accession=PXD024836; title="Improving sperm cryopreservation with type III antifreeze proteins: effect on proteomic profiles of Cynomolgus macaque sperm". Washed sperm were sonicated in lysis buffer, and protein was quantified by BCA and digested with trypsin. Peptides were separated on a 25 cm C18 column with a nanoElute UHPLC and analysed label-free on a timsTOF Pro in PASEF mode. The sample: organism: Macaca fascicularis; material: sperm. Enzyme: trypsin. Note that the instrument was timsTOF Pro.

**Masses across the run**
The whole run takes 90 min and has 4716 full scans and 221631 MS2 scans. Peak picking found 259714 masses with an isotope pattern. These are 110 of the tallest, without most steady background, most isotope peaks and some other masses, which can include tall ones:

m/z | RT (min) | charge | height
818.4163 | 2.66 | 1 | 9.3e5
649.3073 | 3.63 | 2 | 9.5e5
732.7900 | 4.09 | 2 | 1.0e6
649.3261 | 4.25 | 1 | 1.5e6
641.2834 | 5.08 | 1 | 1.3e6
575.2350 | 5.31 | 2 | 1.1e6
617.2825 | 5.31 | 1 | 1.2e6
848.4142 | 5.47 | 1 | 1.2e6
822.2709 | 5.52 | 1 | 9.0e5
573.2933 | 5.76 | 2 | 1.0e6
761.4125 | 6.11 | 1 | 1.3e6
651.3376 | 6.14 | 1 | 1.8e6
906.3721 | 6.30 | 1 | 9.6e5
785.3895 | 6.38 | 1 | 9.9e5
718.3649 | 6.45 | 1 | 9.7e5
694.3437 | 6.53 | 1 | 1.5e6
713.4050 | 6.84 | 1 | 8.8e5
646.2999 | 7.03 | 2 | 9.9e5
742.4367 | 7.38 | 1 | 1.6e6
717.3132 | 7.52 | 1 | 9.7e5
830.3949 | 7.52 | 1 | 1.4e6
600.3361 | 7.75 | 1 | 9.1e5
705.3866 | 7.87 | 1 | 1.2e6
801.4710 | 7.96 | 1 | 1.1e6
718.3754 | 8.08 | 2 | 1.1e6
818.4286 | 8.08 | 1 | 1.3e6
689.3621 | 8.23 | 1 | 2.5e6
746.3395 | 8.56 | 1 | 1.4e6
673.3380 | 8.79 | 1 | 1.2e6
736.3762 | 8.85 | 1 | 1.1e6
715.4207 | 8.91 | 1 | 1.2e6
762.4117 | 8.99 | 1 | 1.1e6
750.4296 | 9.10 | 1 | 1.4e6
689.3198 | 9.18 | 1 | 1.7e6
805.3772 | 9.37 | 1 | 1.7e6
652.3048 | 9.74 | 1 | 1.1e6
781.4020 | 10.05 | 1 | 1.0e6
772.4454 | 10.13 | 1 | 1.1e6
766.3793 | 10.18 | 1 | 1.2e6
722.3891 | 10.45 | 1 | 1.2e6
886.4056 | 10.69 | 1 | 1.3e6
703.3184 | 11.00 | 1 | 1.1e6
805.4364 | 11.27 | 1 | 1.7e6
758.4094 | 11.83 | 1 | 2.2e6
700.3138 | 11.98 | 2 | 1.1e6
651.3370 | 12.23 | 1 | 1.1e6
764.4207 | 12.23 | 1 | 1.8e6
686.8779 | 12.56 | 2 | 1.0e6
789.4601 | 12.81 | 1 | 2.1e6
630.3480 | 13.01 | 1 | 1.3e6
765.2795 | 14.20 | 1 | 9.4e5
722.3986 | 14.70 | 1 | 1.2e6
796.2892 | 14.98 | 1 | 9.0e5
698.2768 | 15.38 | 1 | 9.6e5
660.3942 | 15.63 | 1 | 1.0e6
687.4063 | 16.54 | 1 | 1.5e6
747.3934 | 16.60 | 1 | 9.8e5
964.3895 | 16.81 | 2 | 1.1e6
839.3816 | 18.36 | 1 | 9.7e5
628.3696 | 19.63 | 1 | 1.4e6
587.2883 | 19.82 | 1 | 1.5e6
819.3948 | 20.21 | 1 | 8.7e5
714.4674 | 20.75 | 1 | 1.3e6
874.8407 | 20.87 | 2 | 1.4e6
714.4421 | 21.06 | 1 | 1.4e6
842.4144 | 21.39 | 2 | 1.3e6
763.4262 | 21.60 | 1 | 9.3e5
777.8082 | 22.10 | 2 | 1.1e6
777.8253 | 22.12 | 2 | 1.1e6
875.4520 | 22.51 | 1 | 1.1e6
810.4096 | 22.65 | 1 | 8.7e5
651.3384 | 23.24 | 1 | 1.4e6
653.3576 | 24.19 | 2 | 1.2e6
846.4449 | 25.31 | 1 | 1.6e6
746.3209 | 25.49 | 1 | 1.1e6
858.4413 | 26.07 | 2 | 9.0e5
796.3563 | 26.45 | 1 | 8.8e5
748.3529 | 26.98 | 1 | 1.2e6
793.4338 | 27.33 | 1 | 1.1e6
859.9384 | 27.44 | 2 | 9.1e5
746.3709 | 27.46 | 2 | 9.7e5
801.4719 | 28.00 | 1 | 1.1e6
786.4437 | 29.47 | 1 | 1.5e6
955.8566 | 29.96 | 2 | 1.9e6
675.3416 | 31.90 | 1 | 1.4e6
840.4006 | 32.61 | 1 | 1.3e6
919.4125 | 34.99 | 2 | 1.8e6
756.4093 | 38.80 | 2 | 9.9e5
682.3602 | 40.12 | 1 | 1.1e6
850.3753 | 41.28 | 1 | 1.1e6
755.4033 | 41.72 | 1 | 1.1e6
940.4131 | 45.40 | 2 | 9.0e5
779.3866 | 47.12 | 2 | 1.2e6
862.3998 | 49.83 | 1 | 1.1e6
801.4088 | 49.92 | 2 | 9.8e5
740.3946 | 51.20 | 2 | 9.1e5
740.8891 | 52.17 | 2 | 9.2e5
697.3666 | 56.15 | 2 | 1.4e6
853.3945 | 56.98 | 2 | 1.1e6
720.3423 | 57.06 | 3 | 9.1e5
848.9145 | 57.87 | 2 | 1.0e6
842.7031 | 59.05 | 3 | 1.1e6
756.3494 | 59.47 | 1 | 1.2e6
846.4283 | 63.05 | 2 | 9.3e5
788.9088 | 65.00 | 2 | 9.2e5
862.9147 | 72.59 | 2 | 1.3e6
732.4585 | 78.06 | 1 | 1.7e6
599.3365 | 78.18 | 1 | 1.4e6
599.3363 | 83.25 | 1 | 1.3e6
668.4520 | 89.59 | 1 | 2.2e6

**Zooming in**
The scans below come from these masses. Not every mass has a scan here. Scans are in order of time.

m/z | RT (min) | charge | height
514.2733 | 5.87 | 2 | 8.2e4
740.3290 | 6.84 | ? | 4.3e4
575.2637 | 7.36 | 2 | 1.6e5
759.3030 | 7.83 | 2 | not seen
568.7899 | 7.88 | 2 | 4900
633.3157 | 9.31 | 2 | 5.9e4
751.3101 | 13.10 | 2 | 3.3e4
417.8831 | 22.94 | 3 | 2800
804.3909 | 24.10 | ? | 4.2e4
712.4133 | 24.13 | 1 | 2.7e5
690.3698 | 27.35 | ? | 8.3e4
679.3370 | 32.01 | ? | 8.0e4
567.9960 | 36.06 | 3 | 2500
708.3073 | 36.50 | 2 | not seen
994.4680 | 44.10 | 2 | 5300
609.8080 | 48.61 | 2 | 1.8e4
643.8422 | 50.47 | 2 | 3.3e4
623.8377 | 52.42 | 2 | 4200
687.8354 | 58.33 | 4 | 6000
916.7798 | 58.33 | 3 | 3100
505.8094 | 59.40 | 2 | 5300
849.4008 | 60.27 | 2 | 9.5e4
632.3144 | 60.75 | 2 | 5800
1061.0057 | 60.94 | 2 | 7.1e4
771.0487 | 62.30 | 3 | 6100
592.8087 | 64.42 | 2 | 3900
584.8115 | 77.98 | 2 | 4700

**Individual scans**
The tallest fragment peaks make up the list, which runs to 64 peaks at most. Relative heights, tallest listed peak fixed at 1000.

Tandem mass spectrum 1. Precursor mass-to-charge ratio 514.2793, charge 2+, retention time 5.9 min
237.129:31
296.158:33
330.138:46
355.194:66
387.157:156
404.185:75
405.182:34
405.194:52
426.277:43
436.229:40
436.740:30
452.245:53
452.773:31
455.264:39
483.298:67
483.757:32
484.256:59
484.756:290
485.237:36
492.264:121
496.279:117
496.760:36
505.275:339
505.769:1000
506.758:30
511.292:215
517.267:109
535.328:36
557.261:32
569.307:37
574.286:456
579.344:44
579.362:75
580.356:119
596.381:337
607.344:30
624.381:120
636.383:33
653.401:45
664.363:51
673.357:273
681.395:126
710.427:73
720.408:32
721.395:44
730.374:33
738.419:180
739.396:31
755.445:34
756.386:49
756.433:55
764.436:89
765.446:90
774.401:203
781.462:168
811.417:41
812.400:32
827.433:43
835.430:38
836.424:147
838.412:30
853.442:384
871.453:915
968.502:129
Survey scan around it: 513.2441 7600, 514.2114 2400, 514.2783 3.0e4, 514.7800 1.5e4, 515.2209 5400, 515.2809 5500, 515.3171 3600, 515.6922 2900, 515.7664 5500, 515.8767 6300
Assigned peaks: 404.185 [y4]; 517.267 [y5]; 574.286 [y6]; 673.357 [y7]; 774.401 [y8]; 871.453 [y9]; 436.229 [y9^2]; 511.292 [b5]; 624.381 [b6]; 681.395 [b7]; 738.419 [b8]; 853.442 [b9]; 330.138 [y3-17]; 387.157 [y4-17]; 557.261 [y6-17]; 756.386 [y8-18]; 237.129 [b2-17]; 607.344 [b6-17]; 664.363 [b7-17]; 720.408 [b8-18]; 721.395 [b8-17]; 835.430 [b9-18]; 836.424 [b9-17]; 483.298 [a5]; 596.381 [a6]; 653.401 [a7]; 710.427 [a8]; 505.275 [p-18^2]; 505.769 [p-17^2]; 355.194 [internal-PTVG]
Best match: RPTVGIGGDR
Confidence: confident

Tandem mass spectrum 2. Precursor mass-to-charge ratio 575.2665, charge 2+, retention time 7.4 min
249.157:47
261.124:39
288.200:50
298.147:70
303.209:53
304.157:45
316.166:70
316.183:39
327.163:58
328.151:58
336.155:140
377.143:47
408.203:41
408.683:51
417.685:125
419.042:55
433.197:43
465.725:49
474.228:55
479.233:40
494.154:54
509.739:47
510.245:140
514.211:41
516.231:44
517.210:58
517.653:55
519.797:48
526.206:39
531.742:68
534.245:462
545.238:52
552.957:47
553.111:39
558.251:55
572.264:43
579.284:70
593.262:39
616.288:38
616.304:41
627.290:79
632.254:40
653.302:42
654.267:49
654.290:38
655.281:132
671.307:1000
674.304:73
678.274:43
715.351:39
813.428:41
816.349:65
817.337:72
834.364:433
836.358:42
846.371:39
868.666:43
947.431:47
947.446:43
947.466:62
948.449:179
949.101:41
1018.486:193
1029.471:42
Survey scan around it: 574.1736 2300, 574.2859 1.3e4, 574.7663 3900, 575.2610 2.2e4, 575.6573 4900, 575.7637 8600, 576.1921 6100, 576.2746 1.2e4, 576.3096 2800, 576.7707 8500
Assigned peaks: 304.157 [y2]; 433.197 [y3]; 534.245 [y4]; 671.307 [y5]; 336.155 [y5^2]; 834.364 [y6]; 417.685 [y6^2]; 947.446 [y7]; 474.228 [y7^2]; 1018.486 [y8]; 509.739 [y8^2]; 316.166 [b3]; 479.233 [b4]; 616.288 [b5]; 846.371 [b7]; 516.231 [y4-18]; 653.302 [y5-18]; 654.267 [y5-17]; 816.349 [y6-18]; 817.337 [y6-17]; 408.683 [y6-18^2]
Best match: MALYHTEER
Confidence: confident

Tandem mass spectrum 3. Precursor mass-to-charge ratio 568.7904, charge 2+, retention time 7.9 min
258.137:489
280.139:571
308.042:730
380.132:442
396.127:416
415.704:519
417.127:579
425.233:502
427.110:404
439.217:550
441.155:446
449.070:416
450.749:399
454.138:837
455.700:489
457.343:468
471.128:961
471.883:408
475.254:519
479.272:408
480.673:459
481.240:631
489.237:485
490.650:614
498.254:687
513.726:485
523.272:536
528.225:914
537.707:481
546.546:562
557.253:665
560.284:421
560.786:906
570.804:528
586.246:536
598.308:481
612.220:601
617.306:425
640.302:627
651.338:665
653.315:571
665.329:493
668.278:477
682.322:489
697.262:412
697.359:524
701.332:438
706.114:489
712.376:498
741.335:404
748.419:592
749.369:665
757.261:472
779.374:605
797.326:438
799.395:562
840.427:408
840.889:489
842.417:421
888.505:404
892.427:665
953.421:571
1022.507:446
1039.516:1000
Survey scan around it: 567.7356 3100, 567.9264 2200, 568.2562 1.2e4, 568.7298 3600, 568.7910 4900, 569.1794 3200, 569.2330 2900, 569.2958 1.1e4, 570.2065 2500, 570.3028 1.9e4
Assigned peaks: -
Best match: no reliable match

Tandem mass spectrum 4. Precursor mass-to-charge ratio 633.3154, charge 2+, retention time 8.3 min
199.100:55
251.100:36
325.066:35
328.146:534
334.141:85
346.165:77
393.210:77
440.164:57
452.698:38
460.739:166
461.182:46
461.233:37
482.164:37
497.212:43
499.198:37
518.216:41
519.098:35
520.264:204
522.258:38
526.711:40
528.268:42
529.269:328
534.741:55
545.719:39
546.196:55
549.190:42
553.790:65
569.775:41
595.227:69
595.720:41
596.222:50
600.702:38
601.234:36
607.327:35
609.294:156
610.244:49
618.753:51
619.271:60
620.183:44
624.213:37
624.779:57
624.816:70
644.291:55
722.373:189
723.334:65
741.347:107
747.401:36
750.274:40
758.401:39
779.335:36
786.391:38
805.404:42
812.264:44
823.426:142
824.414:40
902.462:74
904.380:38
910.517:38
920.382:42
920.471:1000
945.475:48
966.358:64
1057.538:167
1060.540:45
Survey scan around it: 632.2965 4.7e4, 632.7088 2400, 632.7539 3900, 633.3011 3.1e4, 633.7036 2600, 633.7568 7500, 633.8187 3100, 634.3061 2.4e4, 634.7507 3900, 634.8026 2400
Assigned peaks: 522.258 [y4]; 609.294 [y5]; 722.373 [y6]; 823.426 [y7]; 920.471 [y8]; 460.739 [y8^2]; 1057.538 [y9]; 529.269 [y9^2]; 346.165 [b3]; 805.404 [y7-18]; 902.462 [y8-18]; 520.264 [y9-18^2]; 328.146 [b3-18]; 624.816 [p-17^2]
Best match: HAHPTLSEAFR
Confidence: confident

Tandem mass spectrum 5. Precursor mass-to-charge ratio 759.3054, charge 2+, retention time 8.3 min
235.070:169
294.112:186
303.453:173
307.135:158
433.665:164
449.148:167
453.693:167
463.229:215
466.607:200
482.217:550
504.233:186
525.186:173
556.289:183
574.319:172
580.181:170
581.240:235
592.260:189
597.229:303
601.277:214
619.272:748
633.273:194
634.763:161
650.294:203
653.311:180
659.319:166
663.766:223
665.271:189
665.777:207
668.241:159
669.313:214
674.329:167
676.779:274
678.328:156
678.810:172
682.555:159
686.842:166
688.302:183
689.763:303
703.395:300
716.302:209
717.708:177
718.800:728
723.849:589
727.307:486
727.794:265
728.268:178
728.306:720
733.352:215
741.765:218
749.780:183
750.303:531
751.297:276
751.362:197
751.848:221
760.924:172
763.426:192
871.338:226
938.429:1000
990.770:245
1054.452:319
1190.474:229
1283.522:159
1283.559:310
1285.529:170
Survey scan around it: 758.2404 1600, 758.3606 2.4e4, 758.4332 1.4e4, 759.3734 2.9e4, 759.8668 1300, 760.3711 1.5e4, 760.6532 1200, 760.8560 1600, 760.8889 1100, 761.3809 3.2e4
Assigned peaks: 482.217 [y4]; 619.272 [y5]; 938.429 [y8]; 1283.522 [y11]; 235.070 [b2]; 580.181 [b5]; 727.307 [p-64^2]; 750.303 [p-18^2]
Best match: SM[Oxidation]TEDGYVHYGDK
Confidence: tentative

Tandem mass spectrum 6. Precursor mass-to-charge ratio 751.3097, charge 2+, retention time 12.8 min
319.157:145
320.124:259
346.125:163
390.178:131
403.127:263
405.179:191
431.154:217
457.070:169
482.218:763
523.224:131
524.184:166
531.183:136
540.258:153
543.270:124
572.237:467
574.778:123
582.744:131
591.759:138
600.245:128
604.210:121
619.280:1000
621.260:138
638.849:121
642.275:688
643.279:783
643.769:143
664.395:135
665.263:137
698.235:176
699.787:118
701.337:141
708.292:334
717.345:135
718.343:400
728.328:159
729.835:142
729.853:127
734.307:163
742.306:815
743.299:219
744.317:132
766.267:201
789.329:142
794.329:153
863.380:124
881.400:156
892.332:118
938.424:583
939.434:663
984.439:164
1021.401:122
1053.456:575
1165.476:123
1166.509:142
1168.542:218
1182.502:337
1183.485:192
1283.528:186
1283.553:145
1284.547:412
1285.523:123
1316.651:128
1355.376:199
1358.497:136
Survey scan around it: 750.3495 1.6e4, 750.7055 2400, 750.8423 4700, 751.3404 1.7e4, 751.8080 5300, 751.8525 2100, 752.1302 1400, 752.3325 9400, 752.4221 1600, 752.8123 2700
Assigned peaks: 319.157 [y3]; 482.218 [y4]; 619.280 [y5]; 718.343 [y6]; 881.400 [y7]; 938.424 [y8]; 1053.456 [y9]; 1182.502 [y10]; 591.759 [y10^2]; 1283.553 [y11]; 642.275 [y11^2]; 320.124 [b3]; 1183.485 [b10]; 701.337 [y6-17]; 863.380 [y7-18]; 582.744 [y10-18^2]; 431.154 [b4-18]; 766.267 [b7-18]; 1165.476 [b10-18]; 742.306 [p-18^2]; 939.434 [y8 iso1]
Best match: SMTEDGYVHYGDK
Confidence: confident

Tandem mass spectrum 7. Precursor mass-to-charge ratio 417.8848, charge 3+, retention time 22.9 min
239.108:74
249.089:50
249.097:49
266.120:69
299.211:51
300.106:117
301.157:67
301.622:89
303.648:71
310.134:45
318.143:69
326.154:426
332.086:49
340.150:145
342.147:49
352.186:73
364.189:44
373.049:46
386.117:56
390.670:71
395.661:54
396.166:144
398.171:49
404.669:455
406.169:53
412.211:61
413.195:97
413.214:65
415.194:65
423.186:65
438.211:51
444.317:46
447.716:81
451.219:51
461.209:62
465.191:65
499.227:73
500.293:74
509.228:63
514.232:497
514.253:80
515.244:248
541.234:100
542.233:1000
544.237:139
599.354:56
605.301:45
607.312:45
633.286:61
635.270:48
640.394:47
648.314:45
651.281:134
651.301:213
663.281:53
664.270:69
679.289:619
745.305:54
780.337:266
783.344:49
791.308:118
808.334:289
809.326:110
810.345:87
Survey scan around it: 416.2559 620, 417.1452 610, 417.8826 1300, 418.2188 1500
Assigned peaks: 444.317 [y4]; 300.106 [b2]; 413.195 [b3]; 542.233 [b4]; 679.289 [b5]; 340.150 [b5^2]; 808.334 [b6]; 404.669 [b6^2]; 461.209 [b7^2]; 396.166 [b3-17]; 791.308 [b6-17]; 395.661 [b6-18^2]; 651.301 [a5]; 780.337 [a6]; 412.211 [p-17^3]; 509.228 [internal-LEHE]
Best match: C[Pyro-carbamidomethyl]RLEHELAIK
Confidence: tentative

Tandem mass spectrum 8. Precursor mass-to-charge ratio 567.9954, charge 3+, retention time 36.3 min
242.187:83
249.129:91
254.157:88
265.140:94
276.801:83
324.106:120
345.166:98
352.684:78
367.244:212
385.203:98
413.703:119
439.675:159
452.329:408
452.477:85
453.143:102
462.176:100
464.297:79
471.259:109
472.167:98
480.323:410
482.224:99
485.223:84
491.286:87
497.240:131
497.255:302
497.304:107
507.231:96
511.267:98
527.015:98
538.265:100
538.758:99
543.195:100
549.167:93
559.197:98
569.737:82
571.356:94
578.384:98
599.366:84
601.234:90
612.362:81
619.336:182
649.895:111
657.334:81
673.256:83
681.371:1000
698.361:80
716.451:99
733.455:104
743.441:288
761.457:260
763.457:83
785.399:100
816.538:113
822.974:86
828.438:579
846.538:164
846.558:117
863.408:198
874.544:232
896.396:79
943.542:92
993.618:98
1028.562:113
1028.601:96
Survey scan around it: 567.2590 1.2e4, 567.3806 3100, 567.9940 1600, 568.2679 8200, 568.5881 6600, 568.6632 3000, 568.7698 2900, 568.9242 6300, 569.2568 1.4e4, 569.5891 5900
Assigned peaks: 497.255 [y4]; 249.129 [y4^2]; 681.371 [y6]; 828.438 [y7]; 471.259 [y8^2]; 1028.562 [y9]; 254.157 [b2]; 367.244 [b3]; 480.323 [b4]; 761.457 [b7]; 874.544 [b8]; 743.441 [b7-18]; 452.329 [a4]
Best match: RPLIPPSIFIAHQGR
Confidence: confident

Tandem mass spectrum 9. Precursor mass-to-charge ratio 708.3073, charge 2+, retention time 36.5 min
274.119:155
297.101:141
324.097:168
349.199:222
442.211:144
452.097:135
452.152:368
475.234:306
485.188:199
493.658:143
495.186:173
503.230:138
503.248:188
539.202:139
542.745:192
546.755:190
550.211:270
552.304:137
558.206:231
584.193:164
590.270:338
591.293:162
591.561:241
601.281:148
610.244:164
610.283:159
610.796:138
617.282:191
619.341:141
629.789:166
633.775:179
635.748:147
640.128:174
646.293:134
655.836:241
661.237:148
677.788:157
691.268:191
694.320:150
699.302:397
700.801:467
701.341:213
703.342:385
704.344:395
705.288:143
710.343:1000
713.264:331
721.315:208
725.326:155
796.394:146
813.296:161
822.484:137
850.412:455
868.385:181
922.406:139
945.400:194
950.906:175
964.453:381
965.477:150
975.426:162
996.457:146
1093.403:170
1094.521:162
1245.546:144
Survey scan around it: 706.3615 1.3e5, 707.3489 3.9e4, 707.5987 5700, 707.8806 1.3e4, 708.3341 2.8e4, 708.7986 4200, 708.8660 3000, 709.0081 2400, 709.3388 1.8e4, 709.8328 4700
Assigned peaks: 475.234 [y3]; 590.270 [y4]; 703.342 [y5]; 850.412 [y6]; 964.453 [y7]; 546.755 [y8^2]; 324.097 [b2]; 452.152 [b3]; 713.264 [b5]; 699.302 [p-18^2]
Best match: C[Carbamidomethyl]YQNFLDYHR
Confidence: confident

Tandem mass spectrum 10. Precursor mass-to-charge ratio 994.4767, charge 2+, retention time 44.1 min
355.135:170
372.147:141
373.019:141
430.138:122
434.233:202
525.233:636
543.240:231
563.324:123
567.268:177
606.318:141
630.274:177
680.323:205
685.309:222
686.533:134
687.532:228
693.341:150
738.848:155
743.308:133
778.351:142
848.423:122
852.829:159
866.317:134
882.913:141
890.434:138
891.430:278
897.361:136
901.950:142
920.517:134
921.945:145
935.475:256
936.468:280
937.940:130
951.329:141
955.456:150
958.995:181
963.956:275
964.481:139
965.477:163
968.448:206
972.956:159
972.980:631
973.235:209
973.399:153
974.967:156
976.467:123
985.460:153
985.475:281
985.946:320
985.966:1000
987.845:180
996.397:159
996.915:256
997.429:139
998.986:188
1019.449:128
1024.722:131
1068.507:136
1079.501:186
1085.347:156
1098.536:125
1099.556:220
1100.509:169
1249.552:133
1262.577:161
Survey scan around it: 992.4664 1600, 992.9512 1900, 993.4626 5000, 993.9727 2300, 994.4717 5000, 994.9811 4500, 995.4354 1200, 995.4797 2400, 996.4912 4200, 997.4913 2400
Assigned peaks: -
Best match: no reliable match

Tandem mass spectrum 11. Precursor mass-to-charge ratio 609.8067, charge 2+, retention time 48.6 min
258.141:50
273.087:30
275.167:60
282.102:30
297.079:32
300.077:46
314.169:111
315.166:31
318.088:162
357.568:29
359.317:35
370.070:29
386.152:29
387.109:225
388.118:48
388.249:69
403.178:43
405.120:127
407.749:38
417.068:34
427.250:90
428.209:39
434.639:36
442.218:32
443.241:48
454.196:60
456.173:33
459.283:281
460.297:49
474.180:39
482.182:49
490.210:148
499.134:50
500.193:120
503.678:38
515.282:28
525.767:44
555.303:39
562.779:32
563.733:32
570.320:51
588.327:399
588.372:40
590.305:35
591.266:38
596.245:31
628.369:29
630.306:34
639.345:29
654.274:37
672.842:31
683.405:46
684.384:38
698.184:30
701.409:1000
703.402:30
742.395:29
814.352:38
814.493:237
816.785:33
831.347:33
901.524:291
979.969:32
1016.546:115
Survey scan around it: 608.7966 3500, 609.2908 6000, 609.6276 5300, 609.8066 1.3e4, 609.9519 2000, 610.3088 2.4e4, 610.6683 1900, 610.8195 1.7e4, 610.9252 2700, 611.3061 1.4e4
Assigned peaks: 275.167 [y2]; 388.249 [y3]; 459.283 [y4]; 588.327 [y5]; 701.409 [y6]; 814.493 [y7]; 407.749 [y7^2]; 901.524 [y8]; 1016.546 [y9]; 318.088 [b3]; 405.120 [b4]; 258.141 [y2-17]; 570.320 [y5-18]; 683.405 [y6-18]; 684.384 [y6-17]; 300.077 [b3-18]; 387.109 [b4-18]; 500.193 [b5-18]; 314.169 [internal-LEA]; 403.178 [internal-SDSI]; 427.250 [internal-ILEA]; 443.241 [internal-SILE]
Best match: N[Deamidated]SDSILEAIQK
Confidence: confident

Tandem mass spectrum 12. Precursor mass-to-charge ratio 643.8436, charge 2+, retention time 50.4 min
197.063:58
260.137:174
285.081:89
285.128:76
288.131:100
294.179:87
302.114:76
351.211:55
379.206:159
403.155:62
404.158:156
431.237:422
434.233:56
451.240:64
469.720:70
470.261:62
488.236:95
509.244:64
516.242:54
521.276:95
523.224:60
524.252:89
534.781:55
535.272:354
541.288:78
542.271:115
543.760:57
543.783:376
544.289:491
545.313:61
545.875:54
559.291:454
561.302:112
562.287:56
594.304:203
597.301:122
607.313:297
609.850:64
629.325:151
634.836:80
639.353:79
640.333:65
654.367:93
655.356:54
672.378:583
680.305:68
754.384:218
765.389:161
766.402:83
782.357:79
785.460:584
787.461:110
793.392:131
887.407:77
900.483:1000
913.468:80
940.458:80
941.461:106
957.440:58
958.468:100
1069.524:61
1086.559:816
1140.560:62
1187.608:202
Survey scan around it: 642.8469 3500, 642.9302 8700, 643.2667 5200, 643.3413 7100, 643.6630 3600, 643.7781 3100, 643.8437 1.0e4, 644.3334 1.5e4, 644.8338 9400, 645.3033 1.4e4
Assigned peaks: 294.179 [y2]; 431.237 [y3]; 559.291 [y4]; 672.378 [y5]; 785.460 [y6]; 900.483 [y7]; 1086.559 [y8]; 543.783 [y8^2]; 1187.608 [y9]; 594.304 [y9^2]; 1140.560 [b9]; 542.271 [y4-17]; 655.356 [y5-17]; 1069.524 [y8-17]; 534.781 [y8-18^2]; 535.272 [y8-17^2]; 597.301 [b5-18]; 634.836 [p-18^2]; 260.137 [internal-TW-28]; 288.131 [internal-TW]; 379.206 [internal-LQH]; 403.155 [internal-TWD]; 516.242 [internal-TWDL]; 544.289 [y8^2 iso1]
Best match: VTWDLLQHFK
Confidence: confident

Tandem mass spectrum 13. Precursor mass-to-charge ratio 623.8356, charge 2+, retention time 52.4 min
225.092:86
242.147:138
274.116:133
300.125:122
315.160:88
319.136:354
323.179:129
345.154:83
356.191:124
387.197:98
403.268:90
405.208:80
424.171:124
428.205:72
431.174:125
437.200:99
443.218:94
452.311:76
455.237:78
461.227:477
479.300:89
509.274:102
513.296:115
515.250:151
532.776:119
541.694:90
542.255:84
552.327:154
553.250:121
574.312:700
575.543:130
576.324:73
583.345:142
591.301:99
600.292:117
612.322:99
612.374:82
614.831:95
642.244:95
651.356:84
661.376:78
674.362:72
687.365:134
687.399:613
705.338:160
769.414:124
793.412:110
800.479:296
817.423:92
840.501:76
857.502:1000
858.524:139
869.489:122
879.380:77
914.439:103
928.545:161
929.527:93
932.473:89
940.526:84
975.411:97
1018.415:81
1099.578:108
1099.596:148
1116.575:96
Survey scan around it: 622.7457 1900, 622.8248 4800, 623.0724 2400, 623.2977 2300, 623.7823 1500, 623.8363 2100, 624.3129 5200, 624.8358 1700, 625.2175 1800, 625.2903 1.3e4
Assigned peaks: 461.227 [y5]; 574.312 [y6]; 687.399 [y7]; 800.479 [y8]; 857.502 [y9]; 928.545 [y10]; 1099.596 [y12]; 319.136 [b3]; 443.218 [y5-18]; 769.414 [b8-17]; 614.831 [p-18^2]; 242.147 [internal-AGL]; 300.125 [internal-GNAG]; 356.191 [internal-NAGL]
Best match: FGNAGLLLGEAGK
Confidence: confident

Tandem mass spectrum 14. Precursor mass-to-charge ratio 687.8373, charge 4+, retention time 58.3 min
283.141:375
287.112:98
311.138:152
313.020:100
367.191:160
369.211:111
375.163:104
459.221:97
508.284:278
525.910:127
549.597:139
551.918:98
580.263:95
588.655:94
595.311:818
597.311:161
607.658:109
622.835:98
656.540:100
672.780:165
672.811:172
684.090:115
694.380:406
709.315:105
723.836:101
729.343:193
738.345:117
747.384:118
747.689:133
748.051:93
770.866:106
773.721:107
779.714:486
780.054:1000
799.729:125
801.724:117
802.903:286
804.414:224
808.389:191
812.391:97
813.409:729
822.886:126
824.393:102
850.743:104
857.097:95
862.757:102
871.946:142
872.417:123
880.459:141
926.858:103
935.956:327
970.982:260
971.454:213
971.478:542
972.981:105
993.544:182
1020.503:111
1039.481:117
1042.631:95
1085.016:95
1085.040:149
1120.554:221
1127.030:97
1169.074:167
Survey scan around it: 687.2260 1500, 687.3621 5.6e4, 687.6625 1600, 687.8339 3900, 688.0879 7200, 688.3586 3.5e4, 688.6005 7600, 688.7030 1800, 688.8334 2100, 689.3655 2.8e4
Assigned peaks: 508.284 [y4]; 595.311 [y5]; 694.380 [y6]; 880.459 [y7]; 993.544 [y8]; 802.903 [y13^2]; 970.982 [y16^2]; 1020.503 [y17^2]; 1085.040 [y18^2]; 1120.554 [y19^2]; 747.384 [y19^3]; 1169.074 [y20^2]; 779.714 [y20^3]; 813.409 [y21^3]; 311.138 [b2]; 580.263 [b5]; 709.315 [b6]; 808.389 [b7]; 747.689 [b19^3]; 812.391 [b14-17^2]; 283.141 [a2]; 780.054 [y20^3 iso1]; 971.478 [y16^2 iso1]
Best match: YFTPAEVAQHNRPEDLWVSYLGR
Confidence: confident

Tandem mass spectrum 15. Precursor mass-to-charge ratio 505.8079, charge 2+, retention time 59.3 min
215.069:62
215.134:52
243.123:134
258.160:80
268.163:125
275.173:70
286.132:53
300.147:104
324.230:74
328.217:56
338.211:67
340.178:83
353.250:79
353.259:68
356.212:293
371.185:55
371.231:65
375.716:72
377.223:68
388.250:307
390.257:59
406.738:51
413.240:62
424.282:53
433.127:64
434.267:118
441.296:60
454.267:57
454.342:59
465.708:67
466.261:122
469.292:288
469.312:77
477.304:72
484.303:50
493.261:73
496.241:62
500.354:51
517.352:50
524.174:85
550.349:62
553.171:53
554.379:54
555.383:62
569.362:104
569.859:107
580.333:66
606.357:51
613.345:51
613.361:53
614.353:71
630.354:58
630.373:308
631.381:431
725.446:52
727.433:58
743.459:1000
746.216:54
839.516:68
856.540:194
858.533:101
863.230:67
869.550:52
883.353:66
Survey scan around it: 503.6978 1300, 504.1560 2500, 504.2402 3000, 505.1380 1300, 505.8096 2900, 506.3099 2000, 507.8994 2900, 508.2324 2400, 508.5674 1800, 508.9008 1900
Assigned peaks: 275.173 [y2]; 388.250 [y3]; 630.373 [y5]; 743.459 [y6]; 856.540 [y7]; 477.304 [y8^2]; 268.163 [b3]; 371.231 [y3-17]; 484.303 [y4-17]; 613.345 [y5-17]; 725.446 [y6-18]; 839.516 [y7-17]; 356.212 [internal-ILE]
Best match: GPILEILQK
Confidence: confident

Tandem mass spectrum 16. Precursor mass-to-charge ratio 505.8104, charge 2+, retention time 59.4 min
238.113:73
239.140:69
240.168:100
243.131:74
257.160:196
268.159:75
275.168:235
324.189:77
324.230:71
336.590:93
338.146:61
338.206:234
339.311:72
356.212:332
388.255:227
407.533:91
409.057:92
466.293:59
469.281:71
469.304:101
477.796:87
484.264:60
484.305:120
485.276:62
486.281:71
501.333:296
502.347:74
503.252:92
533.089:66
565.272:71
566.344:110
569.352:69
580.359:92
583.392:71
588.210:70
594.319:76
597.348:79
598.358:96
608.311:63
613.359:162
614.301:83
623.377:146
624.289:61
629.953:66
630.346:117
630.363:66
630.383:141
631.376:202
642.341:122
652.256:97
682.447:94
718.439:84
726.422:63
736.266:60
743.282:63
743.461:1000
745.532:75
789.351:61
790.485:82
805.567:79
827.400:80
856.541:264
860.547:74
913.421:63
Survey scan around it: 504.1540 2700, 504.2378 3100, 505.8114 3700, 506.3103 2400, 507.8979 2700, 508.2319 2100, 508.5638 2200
The same precursor as scan 15 and at about the same time. Shared peaks include that scan's b3, y2, y3, y5, y6 and y7.
Assigned peaks: 275.168 [y2]; 388.255 [y3]; 501.333 [y4]; 630.383 [y5]; 743.461 [y6]; 856.541 [y7]; 268.159 [b3]; 623.377 [b6]; 257.160 [y2-18]; 484.305 [y4-17]; 613.359 [y5-17]; 726.422 [y6-17]; 718.439 [b7-18]; 240.168 [a3]
Best match: GPILEILQK
Confidence: confident

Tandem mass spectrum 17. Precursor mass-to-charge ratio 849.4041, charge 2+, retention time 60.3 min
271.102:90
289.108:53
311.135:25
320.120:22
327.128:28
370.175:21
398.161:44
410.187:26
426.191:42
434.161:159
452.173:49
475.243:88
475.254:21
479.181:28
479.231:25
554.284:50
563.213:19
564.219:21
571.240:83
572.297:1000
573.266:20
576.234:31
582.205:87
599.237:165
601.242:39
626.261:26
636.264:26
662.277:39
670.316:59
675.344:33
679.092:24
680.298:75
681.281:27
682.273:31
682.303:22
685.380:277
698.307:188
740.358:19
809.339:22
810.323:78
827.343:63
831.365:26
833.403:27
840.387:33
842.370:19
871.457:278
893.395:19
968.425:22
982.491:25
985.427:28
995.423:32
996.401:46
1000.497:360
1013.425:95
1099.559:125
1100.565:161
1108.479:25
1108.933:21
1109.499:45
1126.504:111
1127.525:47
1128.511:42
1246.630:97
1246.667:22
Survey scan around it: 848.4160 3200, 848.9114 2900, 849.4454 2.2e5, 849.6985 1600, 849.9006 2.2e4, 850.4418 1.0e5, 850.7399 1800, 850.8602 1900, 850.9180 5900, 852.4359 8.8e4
Assigned peaks: 1000.497 [y9]; 1099.559 [y10]; 599.237 [b5]; 698.307 [b6]; 982.491 [y9-18]; 680.298 [b6-18]; 670.316 [a6]; 840.387 [p-18^2]; 1100.565 [y10 iso1]
Best match: EGPWEVGGRSEHVMK
Confidence: doubtful

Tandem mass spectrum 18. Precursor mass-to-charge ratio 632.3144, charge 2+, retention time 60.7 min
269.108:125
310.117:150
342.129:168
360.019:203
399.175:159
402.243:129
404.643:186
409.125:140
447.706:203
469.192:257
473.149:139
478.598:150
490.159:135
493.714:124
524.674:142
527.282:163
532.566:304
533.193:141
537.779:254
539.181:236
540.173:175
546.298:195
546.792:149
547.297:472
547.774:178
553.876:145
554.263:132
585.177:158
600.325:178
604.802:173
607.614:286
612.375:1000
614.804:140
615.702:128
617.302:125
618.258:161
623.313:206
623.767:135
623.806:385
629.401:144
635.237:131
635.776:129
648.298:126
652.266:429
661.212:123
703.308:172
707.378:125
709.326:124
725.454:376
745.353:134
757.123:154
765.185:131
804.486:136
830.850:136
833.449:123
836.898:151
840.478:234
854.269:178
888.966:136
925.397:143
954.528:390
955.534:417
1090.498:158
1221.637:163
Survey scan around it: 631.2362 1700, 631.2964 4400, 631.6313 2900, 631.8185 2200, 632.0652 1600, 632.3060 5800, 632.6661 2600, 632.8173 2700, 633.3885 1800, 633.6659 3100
Assigned peaks: 612.375 [y5]; 725.454 [y6]; 840.478 [y7]; 954.528 [y8]; 546.298 [y9^2]; 310.117 [b3]; 539.181 [b5]; 652.266 [b6]; 537.779 [y9-17^2]; 635.237 [b6-17]; 623.313 [p-18^2]; 623.806 [p-17^2]; 955.534 [y8 iso1]
Best match: DGHNDLPQVLR
Confidence: confident

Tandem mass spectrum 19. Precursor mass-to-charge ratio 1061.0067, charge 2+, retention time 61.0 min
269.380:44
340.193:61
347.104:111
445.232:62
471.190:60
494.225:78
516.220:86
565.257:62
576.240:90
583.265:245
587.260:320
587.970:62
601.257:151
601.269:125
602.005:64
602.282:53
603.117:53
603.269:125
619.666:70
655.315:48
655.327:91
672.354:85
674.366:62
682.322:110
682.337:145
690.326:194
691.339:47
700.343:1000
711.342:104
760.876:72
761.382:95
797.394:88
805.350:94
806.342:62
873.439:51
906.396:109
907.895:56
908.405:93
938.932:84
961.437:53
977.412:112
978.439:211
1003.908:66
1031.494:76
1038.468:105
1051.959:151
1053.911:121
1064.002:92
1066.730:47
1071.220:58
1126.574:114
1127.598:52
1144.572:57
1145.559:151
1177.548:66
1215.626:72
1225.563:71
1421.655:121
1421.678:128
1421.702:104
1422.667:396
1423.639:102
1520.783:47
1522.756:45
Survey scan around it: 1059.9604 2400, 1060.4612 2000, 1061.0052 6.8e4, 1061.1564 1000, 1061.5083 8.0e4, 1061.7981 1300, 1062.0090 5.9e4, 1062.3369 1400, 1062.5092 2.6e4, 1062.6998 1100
Assigned peaks: 690.326 [y5]; 805.350 [y6]; 906.396 [y7]; 1177.548 [y10]; 1421.678 [y12]; 711.342 [y12^2]; 760.876 [y13^2]; 601.269 [b6]; 700.343 [b7]; 797.394 [b8]; 1031.494 [b10]; 1144.572 [b11]; 1215.626 [b12]; 583.265 [b6-18]; 682.337 [b7-18]; 1126.574 [b11-18]; 516.220 [internal-NLQC[Carbamidomethyl]]; 761.382 [y13^2 iso1]
Best match: ALDATEVPFSIATDNLQC[Carbamidomethyl]R
Confidence: confident

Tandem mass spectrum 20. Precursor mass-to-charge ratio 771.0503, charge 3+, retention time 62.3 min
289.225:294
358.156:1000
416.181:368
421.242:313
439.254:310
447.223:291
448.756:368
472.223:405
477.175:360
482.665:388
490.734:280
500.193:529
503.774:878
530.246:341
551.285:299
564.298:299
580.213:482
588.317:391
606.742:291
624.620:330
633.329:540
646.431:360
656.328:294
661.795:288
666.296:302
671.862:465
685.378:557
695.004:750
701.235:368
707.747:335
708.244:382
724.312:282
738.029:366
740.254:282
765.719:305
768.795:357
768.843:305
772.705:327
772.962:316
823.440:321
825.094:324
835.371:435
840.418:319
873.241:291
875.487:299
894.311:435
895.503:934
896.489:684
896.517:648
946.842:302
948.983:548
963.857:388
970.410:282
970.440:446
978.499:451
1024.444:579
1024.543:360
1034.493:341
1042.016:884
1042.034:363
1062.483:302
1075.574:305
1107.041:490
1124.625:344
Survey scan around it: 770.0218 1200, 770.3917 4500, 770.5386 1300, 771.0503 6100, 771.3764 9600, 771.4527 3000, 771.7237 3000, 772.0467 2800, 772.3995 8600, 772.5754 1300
Assigned peaks: 588.317 [y4]; 895.503 [y7]; 1024.543 [y8]; 948.983 [y16^2]; 1042.016 [y18^2]; 738.029 [y19^3]; 358.156 [b3]; 503.774 [y8-18^2]
Best match: VEEGPSEEIFAVEPLPHLYR
Confidence: fairly confident

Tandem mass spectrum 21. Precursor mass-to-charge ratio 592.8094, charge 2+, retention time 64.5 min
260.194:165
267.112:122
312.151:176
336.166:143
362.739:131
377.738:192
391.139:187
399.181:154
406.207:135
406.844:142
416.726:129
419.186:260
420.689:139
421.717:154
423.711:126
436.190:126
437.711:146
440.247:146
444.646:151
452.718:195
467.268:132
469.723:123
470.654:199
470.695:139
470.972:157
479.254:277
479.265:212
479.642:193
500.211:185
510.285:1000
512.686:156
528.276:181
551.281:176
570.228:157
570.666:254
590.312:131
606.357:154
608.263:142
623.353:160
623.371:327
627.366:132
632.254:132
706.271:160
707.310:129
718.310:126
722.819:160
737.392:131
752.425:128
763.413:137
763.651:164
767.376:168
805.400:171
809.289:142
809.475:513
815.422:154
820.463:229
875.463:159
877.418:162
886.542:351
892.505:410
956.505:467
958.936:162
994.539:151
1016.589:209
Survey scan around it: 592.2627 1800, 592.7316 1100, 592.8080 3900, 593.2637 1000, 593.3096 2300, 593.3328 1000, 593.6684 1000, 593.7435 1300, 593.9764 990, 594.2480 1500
Assigned peaks: 260.194 [y2]; 510.285 [y4]; 623.371 [y5]; 809.475 [y7]; 956.505 [y8]; 892.505 [y8-64]; 312.151 [b3-64]; 399.181 [b4-64]
Best match: DIM[Oxidation]SVLSYLK
Confidence: confident

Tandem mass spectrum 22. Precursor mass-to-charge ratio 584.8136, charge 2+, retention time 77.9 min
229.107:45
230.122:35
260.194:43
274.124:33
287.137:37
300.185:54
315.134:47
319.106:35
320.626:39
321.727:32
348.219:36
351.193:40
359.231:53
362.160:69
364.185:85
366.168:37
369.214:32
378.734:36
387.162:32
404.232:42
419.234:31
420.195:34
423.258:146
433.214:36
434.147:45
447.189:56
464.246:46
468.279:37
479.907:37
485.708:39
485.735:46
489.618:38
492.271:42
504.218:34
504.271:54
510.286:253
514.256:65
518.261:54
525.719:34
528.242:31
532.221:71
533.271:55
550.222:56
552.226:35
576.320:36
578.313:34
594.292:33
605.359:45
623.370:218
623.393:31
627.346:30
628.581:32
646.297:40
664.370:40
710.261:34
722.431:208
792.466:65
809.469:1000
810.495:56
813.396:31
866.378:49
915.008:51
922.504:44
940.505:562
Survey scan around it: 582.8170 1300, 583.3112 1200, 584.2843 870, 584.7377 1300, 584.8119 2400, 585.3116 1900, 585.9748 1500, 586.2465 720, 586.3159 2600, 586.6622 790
Relative to scan 21, the neutral mass is about 15.99 Da lighter. The peaks in common include scan 21's y2, y4, y5 and y7. Shifted by that mass: scan 21's y8 to 940.505.
Assigned peaks: 260.194 [y2]; 423.258 [y3]; 510.286 [y4]; 623.370 [y5]; 722.431 [y6]; 809.469 [y7]; 940.505 [y8]; 447.189 [b4]; 492.271 [y4-18]; 605.359 [y5-18]; 922.504 [y8-18]; 528.242 [b5-18]; 364.185 [internal-LSY]
Best match: DIMSVLSYLK
Confidence: confident

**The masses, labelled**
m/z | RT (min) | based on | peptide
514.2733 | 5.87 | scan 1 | RPTVGIGGDR
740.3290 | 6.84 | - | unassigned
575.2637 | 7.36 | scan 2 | MALYHTEER
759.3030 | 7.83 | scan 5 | SM[Oxidation]TEDGYVHYGDK (only a guess)
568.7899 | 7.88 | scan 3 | unassigned
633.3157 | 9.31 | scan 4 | HAHPTLSEAFR
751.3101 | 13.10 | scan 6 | SMTEDGYVHYGDK
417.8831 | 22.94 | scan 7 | C[Pyro-carbamidomethyl]RLEHELAIK (uncertain)
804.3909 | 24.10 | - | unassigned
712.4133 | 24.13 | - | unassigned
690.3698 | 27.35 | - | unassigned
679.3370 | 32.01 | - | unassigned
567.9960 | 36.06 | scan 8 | RPLIPPSIFIAHQGR
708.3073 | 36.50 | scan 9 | C[Carbamidomethyl]YQNFLDYHR
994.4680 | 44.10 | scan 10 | unassigned
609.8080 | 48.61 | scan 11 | N[Deamidated]SDSILEAIQK
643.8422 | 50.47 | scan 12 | VTWDLLQHFK
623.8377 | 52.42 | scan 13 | FGNAGLLLGEAGK
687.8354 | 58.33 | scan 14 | YFTPAEVAQHNRPEDLWVSYLGR
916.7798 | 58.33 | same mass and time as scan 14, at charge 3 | YFTPAEVAQHNRPEDLWVSYLGR
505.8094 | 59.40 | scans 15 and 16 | GPILEILQK
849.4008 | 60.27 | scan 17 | EGPWEVGGRSEHVMK (only a guess)
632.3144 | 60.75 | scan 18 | DGHNDLPQVLR
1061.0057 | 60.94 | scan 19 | ALDATEVPFSIATDNLQC[Carbamidomethyl]R
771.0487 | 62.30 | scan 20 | VEEGPSEEIFAVEPLPHLYR
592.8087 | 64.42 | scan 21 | DIM[Oxidation]SVLSYLK
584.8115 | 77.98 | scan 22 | DIMSVLSYLK